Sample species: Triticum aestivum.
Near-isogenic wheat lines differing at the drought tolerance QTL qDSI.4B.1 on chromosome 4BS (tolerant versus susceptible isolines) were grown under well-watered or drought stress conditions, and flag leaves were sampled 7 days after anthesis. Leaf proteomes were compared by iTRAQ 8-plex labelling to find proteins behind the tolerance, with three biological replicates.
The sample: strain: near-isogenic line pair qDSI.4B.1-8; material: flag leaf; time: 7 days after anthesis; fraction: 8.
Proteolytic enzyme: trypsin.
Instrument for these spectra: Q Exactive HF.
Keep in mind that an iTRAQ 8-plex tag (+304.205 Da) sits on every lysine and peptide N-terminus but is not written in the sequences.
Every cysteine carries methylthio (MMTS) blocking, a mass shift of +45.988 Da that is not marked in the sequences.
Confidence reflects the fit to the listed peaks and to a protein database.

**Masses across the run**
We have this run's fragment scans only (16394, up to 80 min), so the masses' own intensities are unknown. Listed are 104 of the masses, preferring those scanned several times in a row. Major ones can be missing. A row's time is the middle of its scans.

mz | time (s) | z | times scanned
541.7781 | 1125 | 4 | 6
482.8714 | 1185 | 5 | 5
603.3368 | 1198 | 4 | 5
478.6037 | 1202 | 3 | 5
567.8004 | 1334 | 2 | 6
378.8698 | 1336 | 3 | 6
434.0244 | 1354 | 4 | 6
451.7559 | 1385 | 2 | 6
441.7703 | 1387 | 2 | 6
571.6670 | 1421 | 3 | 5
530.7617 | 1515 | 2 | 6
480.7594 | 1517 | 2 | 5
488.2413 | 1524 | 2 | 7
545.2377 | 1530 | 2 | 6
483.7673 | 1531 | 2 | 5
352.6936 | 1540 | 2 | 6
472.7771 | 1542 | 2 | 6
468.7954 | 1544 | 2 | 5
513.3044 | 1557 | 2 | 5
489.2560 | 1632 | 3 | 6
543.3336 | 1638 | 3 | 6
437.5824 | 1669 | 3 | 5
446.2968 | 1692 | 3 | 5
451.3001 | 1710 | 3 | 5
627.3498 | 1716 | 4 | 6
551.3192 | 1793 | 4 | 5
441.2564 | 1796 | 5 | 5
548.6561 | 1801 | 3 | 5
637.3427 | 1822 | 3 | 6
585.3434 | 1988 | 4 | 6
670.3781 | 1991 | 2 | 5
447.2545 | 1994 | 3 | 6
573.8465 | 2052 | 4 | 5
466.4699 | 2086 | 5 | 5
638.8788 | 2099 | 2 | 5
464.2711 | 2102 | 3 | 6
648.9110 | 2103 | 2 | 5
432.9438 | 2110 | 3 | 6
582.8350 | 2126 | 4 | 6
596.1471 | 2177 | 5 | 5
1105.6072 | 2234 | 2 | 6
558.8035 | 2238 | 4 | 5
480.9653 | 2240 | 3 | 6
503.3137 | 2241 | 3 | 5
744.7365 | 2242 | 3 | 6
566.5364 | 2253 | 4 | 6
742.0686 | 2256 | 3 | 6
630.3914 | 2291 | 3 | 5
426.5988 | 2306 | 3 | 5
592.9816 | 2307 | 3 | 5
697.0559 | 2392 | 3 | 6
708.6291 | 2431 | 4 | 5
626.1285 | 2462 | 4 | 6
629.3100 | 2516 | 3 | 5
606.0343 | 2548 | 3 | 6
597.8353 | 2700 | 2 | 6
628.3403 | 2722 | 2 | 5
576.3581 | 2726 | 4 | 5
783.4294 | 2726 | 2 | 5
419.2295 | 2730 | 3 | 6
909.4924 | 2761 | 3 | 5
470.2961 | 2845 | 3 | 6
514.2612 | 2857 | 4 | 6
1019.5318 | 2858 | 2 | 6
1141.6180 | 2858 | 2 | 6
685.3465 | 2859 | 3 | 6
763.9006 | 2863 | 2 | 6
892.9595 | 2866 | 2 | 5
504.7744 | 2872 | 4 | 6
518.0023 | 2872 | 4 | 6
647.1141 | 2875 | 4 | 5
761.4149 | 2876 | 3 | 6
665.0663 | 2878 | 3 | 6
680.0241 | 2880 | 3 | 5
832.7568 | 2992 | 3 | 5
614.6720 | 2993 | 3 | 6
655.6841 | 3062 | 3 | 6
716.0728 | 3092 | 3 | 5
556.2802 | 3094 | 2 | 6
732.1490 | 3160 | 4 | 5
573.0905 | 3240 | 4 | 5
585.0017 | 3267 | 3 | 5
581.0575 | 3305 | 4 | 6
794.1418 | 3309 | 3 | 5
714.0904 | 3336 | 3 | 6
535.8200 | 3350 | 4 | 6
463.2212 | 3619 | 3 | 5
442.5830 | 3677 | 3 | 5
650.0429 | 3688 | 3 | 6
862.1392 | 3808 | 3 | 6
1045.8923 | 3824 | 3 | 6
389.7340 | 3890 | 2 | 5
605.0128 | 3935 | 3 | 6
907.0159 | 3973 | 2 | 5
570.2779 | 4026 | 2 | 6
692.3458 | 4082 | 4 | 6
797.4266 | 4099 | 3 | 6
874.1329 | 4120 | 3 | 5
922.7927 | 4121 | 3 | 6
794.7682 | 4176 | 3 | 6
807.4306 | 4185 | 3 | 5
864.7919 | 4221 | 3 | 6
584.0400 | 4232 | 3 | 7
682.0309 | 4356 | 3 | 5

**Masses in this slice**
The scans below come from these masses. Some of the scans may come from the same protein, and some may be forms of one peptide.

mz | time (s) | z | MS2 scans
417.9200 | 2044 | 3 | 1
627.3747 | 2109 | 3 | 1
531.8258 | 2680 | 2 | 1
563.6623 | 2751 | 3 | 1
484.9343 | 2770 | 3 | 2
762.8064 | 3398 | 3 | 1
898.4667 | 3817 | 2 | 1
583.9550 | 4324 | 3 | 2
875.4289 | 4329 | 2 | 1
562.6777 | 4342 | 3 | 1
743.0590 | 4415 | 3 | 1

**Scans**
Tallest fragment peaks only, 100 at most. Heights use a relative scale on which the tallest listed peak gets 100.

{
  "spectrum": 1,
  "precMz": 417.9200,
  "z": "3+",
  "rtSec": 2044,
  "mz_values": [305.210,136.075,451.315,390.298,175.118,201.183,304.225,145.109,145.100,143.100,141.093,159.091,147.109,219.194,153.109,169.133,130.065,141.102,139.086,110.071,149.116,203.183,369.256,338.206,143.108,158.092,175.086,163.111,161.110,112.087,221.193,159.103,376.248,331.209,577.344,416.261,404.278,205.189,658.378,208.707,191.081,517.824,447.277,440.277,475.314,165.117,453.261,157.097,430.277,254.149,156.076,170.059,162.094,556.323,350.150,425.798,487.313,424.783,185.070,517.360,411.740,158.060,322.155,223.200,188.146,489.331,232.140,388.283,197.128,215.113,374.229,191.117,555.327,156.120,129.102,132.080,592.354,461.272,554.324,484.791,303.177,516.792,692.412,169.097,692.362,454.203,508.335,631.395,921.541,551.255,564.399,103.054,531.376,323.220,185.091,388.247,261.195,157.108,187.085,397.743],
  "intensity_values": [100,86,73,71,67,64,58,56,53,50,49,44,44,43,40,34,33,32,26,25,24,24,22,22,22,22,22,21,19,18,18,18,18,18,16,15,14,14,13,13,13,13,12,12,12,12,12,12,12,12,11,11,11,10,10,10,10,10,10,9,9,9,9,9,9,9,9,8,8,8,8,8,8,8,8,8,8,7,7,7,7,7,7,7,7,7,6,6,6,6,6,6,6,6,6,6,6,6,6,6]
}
Fragment matches: y1 +R at 175.118 | y2 +G at 232.140 | y3 +V at 331.209 | y4 +V at 430.277 | y5 +F at 577.344 | y6 +D at 692.362 | b1 +V at 404.278 | b3^2 +RD at 338.206 | b4^2 +F at 411.740 | b5 +V at 921.541 | b5^2 at 461.272 | y1-H2O at 157.108 | y1-NH3 at 158.092 | y2-NH3 at 215.113 | b3-NH3 at 658.378 | imm(R-NH3) at 112.087 | tag ion at 305.210
Proposed peptide: VRDFVVGR
Confidence: highly likely
Protein: Nucleoporin autopeptidase (LOC123069550, A0A3B6FPB9)

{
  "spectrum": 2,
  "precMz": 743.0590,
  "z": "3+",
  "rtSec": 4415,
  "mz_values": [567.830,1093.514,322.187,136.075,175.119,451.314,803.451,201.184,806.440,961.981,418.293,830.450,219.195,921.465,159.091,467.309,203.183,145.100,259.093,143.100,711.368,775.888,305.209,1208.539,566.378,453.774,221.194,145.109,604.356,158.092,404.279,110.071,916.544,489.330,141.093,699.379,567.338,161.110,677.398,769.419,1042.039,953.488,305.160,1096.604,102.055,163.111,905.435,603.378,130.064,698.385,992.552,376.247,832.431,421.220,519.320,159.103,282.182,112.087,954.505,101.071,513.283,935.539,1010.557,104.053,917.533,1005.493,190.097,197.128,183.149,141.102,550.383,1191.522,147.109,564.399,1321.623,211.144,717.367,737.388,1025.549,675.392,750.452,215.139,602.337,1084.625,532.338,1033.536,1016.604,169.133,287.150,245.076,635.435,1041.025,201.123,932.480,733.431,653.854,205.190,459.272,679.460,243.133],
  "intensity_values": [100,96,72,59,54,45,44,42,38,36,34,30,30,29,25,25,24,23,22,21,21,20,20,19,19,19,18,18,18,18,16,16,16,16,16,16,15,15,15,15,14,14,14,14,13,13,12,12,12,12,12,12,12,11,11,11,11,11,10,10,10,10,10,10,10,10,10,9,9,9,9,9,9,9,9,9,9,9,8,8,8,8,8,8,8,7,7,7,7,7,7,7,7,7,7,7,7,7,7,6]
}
Fragment matches: no ion series assigned
Proposed peptide: not identified

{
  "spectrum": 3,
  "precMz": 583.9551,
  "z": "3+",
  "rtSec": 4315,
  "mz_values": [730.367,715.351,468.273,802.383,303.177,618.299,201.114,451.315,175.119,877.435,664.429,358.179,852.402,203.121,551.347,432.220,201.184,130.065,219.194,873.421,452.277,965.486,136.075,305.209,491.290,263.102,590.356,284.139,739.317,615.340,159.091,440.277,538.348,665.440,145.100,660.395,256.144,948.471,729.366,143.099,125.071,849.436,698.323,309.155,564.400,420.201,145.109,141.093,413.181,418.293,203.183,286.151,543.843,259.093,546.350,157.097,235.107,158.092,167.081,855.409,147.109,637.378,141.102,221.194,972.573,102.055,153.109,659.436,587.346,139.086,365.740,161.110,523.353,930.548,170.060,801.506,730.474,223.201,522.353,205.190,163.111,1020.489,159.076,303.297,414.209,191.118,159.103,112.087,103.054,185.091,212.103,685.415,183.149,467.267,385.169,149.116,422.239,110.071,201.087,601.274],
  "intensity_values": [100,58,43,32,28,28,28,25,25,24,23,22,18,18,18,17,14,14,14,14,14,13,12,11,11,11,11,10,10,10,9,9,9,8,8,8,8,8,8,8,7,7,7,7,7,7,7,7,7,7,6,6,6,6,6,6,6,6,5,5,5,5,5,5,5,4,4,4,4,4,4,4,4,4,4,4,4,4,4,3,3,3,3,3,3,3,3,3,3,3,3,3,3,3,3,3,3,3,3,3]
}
Fragment matches: y1 +R at 175.119 | y2 +Q at 303.177 | y3 +E at 432.220 | y4 +W at 618.299 | y5 +P at 715.351 | y5^2 at 358.179 | y6 +S at 802.383 | y7 +A at 873.421 | y8 +F at 1020.489 | b1 +Y at 468.273 | b2 +F at 615.340 | b3 +D at 730.367 | b4 +F at 877.435 | b5 +A at 948.471 | y1-NH3 at 158.092 | y2-NH3 at 286.151 | y3-H2O at 414.209 | y4-NH3 at 601.274 | y5-NH3 at 698.323 | y7-H2O at 855.409 | a1 at 440.277 | a2 at 587.346 | internal SP-CO at 157.097 | internal AS at 159.076 | internal SP-H2O at 167.081 | internal SP at 185.091 | internal FD-CO at 235.107 | internal PW-CO at 256.144 | internal FD at 263.102 | internal PW at 284.139 | internal PWE at 413.181 | imm(E) at 102.055 | imm(R-NH3) at 112.087 | imm(Y) at 136.075 | imm(W) at 159.091 | tag ion at 305.209
Proposed peptide: YFDFASPWEQR
Confidence: almost certain
Protein: NADH dehydrogenase [ubiquinone] iron-sulfur protein 3 (nad9, Q35980)
Probably co-isolated: LQLAAEALDAK [z=3] - y1 at 451.315 | y2 at 522.353 | y3 at 637.378 | b3 at 659.436 | b4 at 730.474 | b6 at 930.548

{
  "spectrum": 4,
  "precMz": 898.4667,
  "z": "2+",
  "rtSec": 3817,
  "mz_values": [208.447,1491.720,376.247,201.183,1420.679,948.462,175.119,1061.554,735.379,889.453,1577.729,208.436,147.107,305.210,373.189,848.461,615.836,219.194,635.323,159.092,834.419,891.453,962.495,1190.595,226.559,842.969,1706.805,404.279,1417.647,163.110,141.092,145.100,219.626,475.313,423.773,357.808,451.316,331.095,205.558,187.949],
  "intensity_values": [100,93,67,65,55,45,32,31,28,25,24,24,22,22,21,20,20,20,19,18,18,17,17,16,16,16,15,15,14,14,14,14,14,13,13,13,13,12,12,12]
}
Fragment matches: y1 +R at 175.119 | y7 at 834.419 | y8 +G at 891.453 | y9 +G at 948.462 | y10 +L at 1061.554 | y11 +E at 1190.595 | y13 +TE at 1420.679 | b1 +A at 376.247 | b4 +TEE at 735.379 | b5 +L at 848.461 | b7 +GG at 962.495 | prec-H2O^2 at 889.453 | imm(W) at 159.092 | tag ion at 305.210
Proposed peptide: ATEELGGPFASWAR
Confidence: almost certain
Protein: non-specific serine/threonine protein kinase (CFC21_052106, A0A9R1K6A4)

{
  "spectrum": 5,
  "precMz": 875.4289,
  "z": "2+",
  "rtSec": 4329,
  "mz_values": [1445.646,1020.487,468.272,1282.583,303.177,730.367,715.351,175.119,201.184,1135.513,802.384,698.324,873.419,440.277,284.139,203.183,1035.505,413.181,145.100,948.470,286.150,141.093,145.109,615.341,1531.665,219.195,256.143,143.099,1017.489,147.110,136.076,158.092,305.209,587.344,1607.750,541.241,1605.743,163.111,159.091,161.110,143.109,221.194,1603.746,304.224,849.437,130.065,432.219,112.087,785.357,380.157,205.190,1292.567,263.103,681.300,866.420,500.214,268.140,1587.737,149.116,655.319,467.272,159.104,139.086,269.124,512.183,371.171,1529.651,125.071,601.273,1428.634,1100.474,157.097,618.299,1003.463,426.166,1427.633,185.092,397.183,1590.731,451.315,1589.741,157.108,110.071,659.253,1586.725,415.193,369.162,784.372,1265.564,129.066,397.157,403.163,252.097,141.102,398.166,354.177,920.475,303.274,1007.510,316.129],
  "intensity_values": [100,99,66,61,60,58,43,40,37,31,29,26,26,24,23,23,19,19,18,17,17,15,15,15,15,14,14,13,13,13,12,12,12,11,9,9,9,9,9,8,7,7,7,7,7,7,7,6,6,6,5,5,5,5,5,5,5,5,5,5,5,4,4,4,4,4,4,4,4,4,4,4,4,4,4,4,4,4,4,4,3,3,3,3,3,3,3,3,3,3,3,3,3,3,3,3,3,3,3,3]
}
Same neutral mass as scan 3, in a different charge state and at about the same time. Shared peaks include that scan's y1, y2, y3, y4, y5, y6, y7 and y8.
Fragment matches: y1 +R at 175.119 | y2 +Q at 303.177 | y3 +E at 432.219 | y4 +W at 618.299 | y5 +P at 715.351 | y6 +S at 802.384 | y7 +A at 873.419 | y8 +F at 1020.487 | y9 +D at 1135.513 | y10 +F at 1282.583 | b1 +Y at 468.272 | b2 +F at 615.341 | b3 +D at 730.367 | b5 +FA at 948.470 | b6 +S at 1035.505 | y1-H2O at 157.108 | y1-NH3 at 158.092 | y2-NH3 at 286.150 | y3-NH3 at 415.193 | y4-NH3 at 601.273 | y5-NH3 at 698.324 | y6-H2O at 784.372 | y6-NH3 at 785.357 | y8-NH3 at 1003.463 | y10-NH3 at 1265.564 | b6-H2O at 1017.489 | a1 at 440.277 | a2 at 587.344 | a5 at 920.475 | a6 at 1007.510 | prec-H2O^2 at 866.420 | internal SP-CO at 157.097 | internal SP at 185.092 | internal PW-CO at 256.143 | internal FD at 263.103 | internal PW at 284.139 | internal WE at 316.129 | internal SPW at 371.171 | internal PWE at 413.181 | internal SPWE at 500.214 | internal PWEQ at 541.241 | imm(R-NH3) at 112.087 | imm(Y) at 136.076 | imm(W) at 159.091 | tag ion at 305.209
Proposed peptide: YFDFASPWEQR
Confidence: almost certain
Protein: NADH dehydrogenase [ubiquinone] iron-sulfur protein 3 (nad9, Q35980)

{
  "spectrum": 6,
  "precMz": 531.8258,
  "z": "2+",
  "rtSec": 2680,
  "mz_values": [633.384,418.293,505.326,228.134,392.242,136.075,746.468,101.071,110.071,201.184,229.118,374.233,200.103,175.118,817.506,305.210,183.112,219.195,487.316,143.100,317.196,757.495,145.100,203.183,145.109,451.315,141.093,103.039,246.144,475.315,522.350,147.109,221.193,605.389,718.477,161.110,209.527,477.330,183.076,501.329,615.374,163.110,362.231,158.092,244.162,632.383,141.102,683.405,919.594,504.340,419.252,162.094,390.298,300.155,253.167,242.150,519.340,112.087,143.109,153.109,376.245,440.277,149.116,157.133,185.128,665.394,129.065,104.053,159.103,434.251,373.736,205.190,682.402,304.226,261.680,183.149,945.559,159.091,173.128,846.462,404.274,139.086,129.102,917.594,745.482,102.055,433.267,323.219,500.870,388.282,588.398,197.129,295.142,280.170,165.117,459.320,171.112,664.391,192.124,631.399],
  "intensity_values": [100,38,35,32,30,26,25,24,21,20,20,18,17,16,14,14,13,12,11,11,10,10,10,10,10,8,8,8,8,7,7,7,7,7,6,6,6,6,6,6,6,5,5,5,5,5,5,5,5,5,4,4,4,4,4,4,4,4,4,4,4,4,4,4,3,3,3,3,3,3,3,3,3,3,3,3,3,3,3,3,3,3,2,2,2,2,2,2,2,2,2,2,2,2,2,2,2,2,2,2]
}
Fragment matches: y2 +QV at 246.144 | b1 +S at 392.242 | b2 +I at 505.326 | b3 +Q at 633.384 | b4 +I at 746.468 | b5 +A at 817.506 | b6 +Q at 945.559 | y2-H2O at 228.134 | y2-NH3 at 229.118 | y3-NH3 at 300.155 | b2-H2O at 487.316 | b3-H2O at 615.374 | a2 at 477.330 | a3 at 605.389 | a4 at 718.477 | imm(Q) at 101.071 | tag ion at 305.210
Proposed peptide: SIQIAQV
Confidence: almost certain
Protein: DUF7148 domain-containing protein (LOC123071511, W5CZ39)

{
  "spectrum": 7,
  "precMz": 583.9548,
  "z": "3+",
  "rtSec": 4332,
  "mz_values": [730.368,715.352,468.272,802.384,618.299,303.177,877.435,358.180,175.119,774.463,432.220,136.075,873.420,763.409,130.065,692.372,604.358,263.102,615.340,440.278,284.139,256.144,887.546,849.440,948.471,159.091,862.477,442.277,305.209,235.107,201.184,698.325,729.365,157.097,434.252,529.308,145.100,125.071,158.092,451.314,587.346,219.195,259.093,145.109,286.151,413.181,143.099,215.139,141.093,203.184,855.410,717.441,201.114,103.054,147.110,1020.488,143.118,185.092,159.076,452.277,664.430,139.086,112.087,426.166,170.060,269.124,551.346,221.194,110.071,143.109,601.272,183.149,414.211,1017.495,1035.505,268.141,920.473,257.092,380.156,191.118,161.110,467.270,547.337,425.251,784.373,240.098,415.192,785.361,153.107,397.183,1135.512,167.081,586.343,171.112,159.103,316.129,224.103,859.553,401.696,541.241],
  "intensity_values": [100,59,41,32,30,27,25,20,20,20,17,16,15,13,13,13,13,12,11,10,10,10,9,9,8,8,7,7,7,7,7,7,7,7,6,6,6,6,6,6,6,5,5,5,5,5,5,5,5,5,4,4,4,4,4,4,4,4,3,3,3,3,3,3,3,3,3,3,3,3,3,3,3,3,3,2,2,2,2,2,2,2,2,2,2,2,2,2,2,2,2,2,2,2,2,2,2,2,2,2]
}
Same neutral mass as scan 5, at another charge and at about the same time. The peaks in common include that scan's y2, y3, y4, y5, y6, y7, y8 and y9.
Fragment matches: y1 +R at 175.119 | y2 +Q at 303.177 | y3 +E at 432.220 | y4 +W at 618.299 | y5 +P at 715.352 | y5^2 at 358.180 | y6 +S at 802.384 | y6^2 at 401.696 | y7 +A at 873.420 | y8 +F at 1020.488 | y9 +D at 1135.512 | b1 +Y at 468.272 | b2 +F at 615.340 | b3 +D at 730.368 | b4 +F at 877.435 | b5 +A at 948.471 | b6 +S at 1035.505 | y1-NH3 at 158.092 | y2-NH3 at 286.151 | y3-H2O at 414.211 | y3-NH3 at 415.192 | y4-NH3 at 601.272 | y5-NH3 at 698.325 | y6-H2O at 784.373 | y6-NH3 at 785.361 | y7-H2O at 855.410 | b6-H2O at 1017.495 | a1 at 440.278 | a2 at 587.346 | a4 at 849.440 | internal SP-CO at 157.097 | internal AS at 159.076 | internal SP-H2O at 167.081 | internal SP at 185.092 | internal FD-CO at 235.107 | internal PW-CO at 256.144 | internal FD at 263.102 | internal PW at 284.139 | internal WE at 316.129 | internal PWE at 413.181 | internal PWEQ at 541.241 | imm(R-NH3) at 112.087 | imm(Y) at 136.075 | imm(W) at 159.091
Proposed peptide: YFDFASPWEQR
Confidence: almost certain
Protein: NADH dehydrogenase [ubiquinone] iron-sulfur protein 3 (nad9, Q35980)
Probably co-isolated: ELGIGIVAYSPLGR [z=3] - y4 at 442.277 | y5 at 529.308 | b2 at 547.337 | b3 at 604.358 | y6 at 692.372 | b4 at 717.441 | y7 at 763.409 | b5 at 774.463 | y8 at 862.477 | b6 at 887.546

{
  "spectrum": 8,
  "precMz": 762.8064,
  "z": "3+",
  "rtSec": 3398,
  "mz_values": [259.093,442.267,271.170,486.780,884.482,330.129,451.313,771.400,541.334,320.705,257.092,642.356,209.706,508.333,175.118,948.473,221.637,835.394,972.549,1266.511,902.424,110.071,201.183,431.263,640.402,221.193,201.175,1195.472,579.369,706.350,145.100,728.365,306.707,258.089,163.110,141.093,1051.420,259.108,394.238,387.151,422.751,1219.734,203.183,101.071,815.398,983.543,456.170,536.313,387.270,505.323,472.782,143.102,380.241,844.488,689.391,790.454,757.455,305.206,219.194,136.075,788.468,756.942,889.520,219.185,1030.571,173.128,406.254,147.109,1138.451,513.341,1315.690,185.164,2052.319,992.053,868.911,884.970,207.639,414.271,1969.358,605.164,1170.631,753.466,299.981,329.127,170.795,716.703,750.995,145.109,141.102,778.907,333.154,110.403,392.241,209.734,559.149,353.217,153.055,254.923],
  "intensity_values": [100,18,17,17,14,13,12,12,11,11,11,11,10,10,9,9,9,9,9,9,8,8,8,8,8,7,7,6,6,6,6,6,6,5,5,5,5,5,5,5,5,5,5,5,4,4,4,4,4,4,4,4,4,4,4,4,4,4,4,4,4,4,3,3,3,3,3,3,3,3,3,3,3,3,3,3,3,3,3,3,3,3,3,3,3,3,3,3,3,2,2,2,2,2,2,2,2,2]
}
Fragment matches: y1 +R at 175.118 | y7 at 757.455 | y8 +S at 844.488 | b1 +H at 442.267 | b1^2 at 221.637 | b2 +V at 541.334 | b2^2 at 271.170 | b3 +V at 640.402 | b3^2 at 320.705 | a1 at 414.271 | a2 at 513.341 | imm(H) at 110.071
Proposed peptide: HVVVGLTKSVALELGR
Confidence: about even
Protein: Uncharacterized protein (A0A3B5YSL6), if the peptide is right

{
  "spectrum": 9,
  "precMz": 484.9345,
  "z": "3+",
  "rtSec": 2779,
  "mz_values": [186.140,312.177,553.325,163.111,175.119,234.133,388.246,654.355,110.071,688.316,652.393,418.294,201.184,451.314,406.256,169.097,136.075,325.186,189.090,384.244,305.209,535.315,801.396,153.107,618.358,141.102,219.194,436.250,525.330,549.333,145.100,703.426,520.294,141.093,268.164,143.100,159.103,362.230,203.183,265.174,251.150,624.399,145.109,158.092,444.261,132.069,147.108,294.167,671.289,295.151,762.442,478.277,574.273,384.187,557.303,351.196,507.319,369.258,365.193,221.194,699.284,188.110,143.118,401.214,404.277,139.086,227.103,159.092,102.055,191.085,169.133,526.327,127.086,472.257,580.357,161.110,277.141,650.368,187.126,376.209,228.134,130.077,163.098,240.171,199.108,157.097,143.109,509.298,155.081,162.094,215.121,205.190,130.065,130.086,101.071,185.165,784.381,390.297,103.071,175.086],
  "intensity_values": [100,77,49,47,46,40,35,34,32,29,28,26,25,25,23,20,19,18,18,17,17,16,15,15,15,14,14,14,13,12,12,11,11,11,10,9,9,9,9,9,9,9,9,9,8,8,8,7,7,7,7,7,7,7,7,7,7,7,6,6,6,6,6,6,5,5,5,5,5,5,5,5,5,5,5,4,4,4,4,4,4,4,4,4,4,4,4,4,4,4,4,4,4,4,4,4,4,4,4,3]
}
Fragment matches: y1 +R at 175.119 | y2 +H at 312.177 | y4 +FD at 574.273 | y5 +N at 688.316 | y6 +I at 801.396 | b1 +T at 406.256 | b2 +F at 553.325 | b3 +V at 652.393 | y1-NH3 at 158.092 | y2-H2O at 294.167 | y2-NH3 at 295.151 | y5-NH3 at 671.289 | y6-NH3 at 784.381 | b2-H2O at 535.315 | a2 at 525.330 | a3 at 624.399 | imm(H) at 110.071 | tag ion at 305.209
Proposed peptide: TFVINFDHR
Confidence: almost certain
Protein: Alpha-mannosidase (LOC123123515, A0A3B6N140)
Probably co-isolated: ILDGPPGVPER [z=3] - y3 at 401.214 | y5 at 557.303 | y6 at 654.355 | b4 at 703.426

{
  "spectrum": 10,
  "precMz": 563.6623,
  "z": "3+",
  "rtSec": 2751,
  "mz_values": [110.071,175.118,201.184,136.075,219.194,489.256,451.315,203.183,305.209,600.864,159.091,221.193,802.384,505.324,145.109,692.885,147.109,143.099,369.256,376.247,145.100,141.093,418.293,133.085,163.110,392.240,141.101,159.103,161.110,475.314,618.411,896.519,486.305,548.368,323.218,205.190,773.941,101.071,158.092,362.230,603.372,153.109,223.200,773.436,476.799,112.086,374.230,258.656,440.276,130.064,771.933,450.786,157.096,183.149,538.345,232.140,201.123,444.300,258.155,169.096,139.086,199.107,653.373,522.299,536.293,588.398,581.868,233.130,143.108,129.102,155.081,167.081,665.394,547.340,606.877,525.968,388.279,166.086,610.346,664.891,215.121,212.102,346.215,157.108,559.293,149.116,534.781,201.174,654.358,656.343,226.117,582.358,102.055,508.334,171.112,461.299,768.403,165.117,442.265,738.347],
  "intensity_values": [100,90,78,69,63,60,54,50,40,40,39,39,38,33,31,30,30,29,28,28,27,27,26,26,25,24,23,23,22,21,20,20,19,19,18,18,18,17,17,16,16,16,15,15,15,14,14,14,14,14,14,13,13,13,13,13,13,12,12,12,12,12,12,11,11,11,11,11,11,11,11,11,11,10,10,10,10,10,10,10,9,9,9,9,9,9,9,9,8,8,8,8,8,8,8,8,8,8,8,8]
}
Fragment matches: y1 +R at 175.118 | y3 +QW at 489.256 | y6 +PTD at 802.384 | y8^2 +IR at 536.293 | b1 +S at 392.240 | b2 +L at 505.324 | b3 +I at 618.411 | b5^2 +IR at 444.300 | b8^2 +PTD at 600.864 | b9^2 +Q at 664.891 | y1-H2O at 157.108 | y1-NH3 at 158.092 | imm(Q) at 101.071 | imm(R-NH3) at 112.086 | imm(W) at 159.091 | tag ion at 305.209 | b9^2+i at 665.394
Proposed peptide: SLIIRPTDQWR
Confidence: almost certain
Protein: Nucleoporin autopeptidase (LOC123069550, A0A3B6FPB9)

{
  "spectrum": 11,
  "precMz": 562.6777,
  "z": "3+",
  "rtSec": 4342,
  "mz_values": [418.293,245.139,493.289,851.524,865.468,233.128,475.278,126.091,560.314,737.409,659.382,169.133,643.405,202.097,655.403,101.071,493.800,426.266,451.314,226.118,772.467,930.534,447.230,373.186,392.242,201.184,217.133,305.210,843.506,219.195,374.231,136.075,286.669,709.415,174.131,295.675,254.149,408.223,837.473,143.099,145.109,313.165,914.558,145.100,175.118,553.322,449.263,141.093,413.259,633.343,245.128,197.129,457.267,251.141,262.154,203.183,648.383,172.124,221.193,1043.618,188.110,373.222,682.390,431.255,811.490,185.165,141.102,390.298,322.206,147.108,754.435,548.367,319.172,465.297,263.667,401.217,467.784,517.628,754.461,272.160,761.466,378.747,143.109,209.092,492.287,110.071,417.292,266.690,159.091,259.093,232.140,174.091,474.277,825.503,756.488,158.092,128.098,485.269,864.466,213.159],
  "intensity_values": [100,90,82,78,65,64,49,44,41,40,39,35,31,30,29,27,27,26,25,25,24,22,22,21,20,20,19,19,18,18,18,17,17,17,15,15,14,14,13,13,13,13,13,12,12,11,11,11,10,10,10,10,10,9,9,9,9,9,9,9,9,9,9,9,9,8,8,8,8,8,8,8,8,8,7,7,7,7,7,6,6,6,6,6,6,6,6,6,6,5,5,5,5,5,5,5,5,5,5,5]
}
Fragment matches: y1 +R at 175.118 | y2 +G at 232.140 | y3 +S at 319.172 | y4 +Q at 447.230 | y5 +I at 560.314 | y6 +V at 659.382 | y7 +L at 772.467 | y8 +A at 843.506 | y9 +S at 930.534 | y10 +L at 1043.618 | b1 +L at 418.293 | b3 +PQ at 643.405 | b4 +L at 756.488 | b6 +SA at 914.558 | y1-NH3 at 158.092 | y7-H2O at 754.461 | a1 at 390.298 | internal LSA-H2O at 254.149 | internal LSA at 272.160 | imm(Q) at 101.071 | tag ion at 305.210
Proposed peptide: LPQLSALVIQSGR
Confidence: almost certain
Protein: non-specific serine/threonine protein kinase (CFC21_052106, A0A9R1K6A4)

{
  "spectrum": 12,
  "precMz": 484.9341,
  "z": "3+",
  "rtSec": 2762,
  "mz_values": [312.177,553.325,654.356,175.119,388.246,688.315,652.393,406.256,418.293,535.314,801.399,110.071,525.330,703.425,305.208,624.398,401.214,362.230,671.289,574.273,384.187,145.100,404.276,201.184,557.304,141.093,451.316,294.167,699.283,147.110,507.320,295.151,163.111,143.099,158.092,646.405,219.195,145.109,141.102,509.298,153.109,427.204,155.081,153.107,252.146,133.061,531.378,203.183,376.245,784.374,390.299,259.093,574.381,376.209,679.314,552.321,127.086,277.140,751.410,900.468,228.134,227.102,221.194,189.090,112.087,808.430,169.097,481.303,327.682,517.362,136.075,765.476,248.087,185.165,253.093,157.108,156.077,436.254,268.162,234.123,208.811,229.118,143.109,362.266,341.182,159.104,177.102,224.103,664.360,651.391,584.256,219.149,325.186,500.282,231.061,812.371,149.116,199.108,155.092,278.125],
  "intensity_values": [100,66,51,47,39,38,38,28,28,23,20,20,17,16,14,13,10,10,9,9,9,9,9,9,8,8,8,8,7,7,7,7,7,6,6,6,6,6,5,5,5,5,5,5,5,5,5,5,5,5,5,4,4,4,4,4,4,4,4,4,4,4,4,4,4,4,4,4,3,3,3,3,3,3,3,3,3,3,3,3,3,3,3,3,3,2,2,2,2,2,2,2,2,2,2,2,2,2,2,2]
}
The same precursor as scan 9 and at about the same time. Shared peaks include scan 9's b1, b2, b3, y1, y2, y4, y5 and y6.
Fragment matches: y1 +R at 175.119 | y2 +H at 312.177 | y3 +D at 427.204 | y4 +F at 574.273 | y5 +N at 688.315 | y6 +I at 801.399 | y7 +V at 900.468 | b1 +T at 406.256 | b2 +F at 553.325 | b3 +V at 652.393 | b4 +I at 765.476 | y1-H2O at 157.108 | y1-NH3 at 158.092 | y2-H2O at 294.167 | y2-NH3 at 295.151 | y5-NH3 at 671.289 | y6-NH3 at 784.374 | b2-H2O at 535.314 | a2 at 525.330 | a3 at 624.398 | internal IN at 228.134 | internal DH at 253.093 | imm(H) at 110.071 | imm(R-NH3) at 112.087
Proposed peptide: TFVINFDHR
Confidence: almost certain
Protein: Alpha-mannosidase (LOC123123515, A0A3B6N140)
Probably co-isolated: ILDGPPGVPER [z=3] - y3 at 401.214 | y4 at 500.282 | b2 at 531.378 | y5 at 557.304 | b3 at 646.405 | y6 at 654.356 | b4 at 703.425 | y7 at 751.410 | y8 at 808.430

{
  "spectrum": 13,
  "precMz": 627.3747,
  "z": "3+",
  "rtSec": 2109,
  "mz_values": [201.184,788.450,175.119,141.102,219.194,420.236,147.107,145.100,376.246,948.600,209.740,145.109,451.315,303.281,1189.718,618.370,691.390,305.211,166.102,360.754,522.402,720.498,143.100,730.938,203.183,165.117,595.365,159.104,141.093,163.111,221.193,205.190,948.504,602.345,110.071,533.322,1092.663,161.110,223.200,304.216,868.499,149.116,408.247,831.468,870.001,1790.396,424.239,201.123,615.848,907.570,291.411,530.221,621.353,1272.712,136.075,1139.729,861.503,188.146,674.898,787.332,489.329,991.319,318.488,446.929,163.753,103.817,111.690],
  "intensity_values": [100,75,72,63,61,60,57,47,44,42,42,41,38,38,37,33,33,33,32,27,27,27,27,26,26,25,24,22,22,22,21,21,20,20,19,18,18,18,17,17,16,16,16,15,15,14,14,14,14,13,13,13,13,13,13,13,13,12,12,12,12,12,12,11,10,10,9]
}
Fragment matches: y1 +R at 175.119 | y2^2 +K at 304.216 | y3 +L at 720.498 | y3^2 at 360.754 | y7 at 1092.663 | y8 +P at 1189.718 | y8^2 at 595.365 | y11^2 +LSA at 730.938 | b1 +D at 420.236 | b2 +L at 533.322 | b4 +SA at 691.390 | b5 +P at 788.450 | b3-H2O at 602.345 | tag ion at 305.211
Proposed peptide: DLSAPASVDLKR
Confidence: almost certain
Protein: Alpha-mannosidase (LOC123123515, A0A3B6N140)

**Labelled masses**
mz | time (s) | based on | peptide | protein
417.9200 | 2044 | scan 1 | VRDFVVGR | Nucleoporin autopeptidase (A0A3B6FPB9)
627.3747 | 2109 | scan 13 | DLSAPASVDLKR | Alpha-mannosidase (A0A3B6N140)
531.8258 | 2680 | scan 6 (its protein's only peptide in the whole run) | SIQIAQV | DUF7148 domain-containing protein (W5CZ39) (rests on one peptide)
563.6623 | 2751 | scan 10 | SLIIRPTDQWR | Nucleoporin autopeptidase (A0A3B6FPB9)
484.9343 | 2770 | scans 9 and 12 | TFVINFDHR | Alpha-mannosidase (A0A3B6N140)
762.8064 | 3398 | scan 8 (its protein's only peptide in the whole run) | HVVVGLTKSVALELGR (only a guess) | Uncharacterized protein (A0A3B5YSL6), if the peptide is right (rests on one peptide)
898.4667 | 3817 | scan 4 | ATEELGGPFASWAR | non-specific serine/threonine protein kinase (A0A9R1K6A4)
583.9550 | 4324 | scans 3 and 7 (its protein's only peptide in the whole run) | YFDFASPWEQR | nad9 (rests on one peptide)
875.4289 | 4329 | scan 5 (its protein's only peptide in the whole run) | YFDFASPWEQR | nad9 (rests on one peptide)
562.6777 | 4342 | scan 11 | LPQLSALVIQSGR | non-specific serine/threonine protein kinase (A0A9R1K6A4)
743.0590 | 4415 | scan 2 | unknown | -

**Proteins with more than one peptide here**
- Scans 1 and 10: 2 peptides of Nucleoporin autopeptidase (LOC123069550, A0A3B6FPB9). These scans cover residues 667-677 and 777-784 of its 909 residues.
- Scans 4 and 11: 2 peptides of non-specific serine/threonine protein kinase (CFC21_052106, A0A9R1K6A4). These scans cover residues 314-326 and 590-603 of its 966 residues.
- Scans 9, 12 and 13: 2 peptides of Alpha-mannosidase (LOC123123515, A0A3B6N140). These scans cover residues 933-944 and 1008-1016 of its 1025 residues.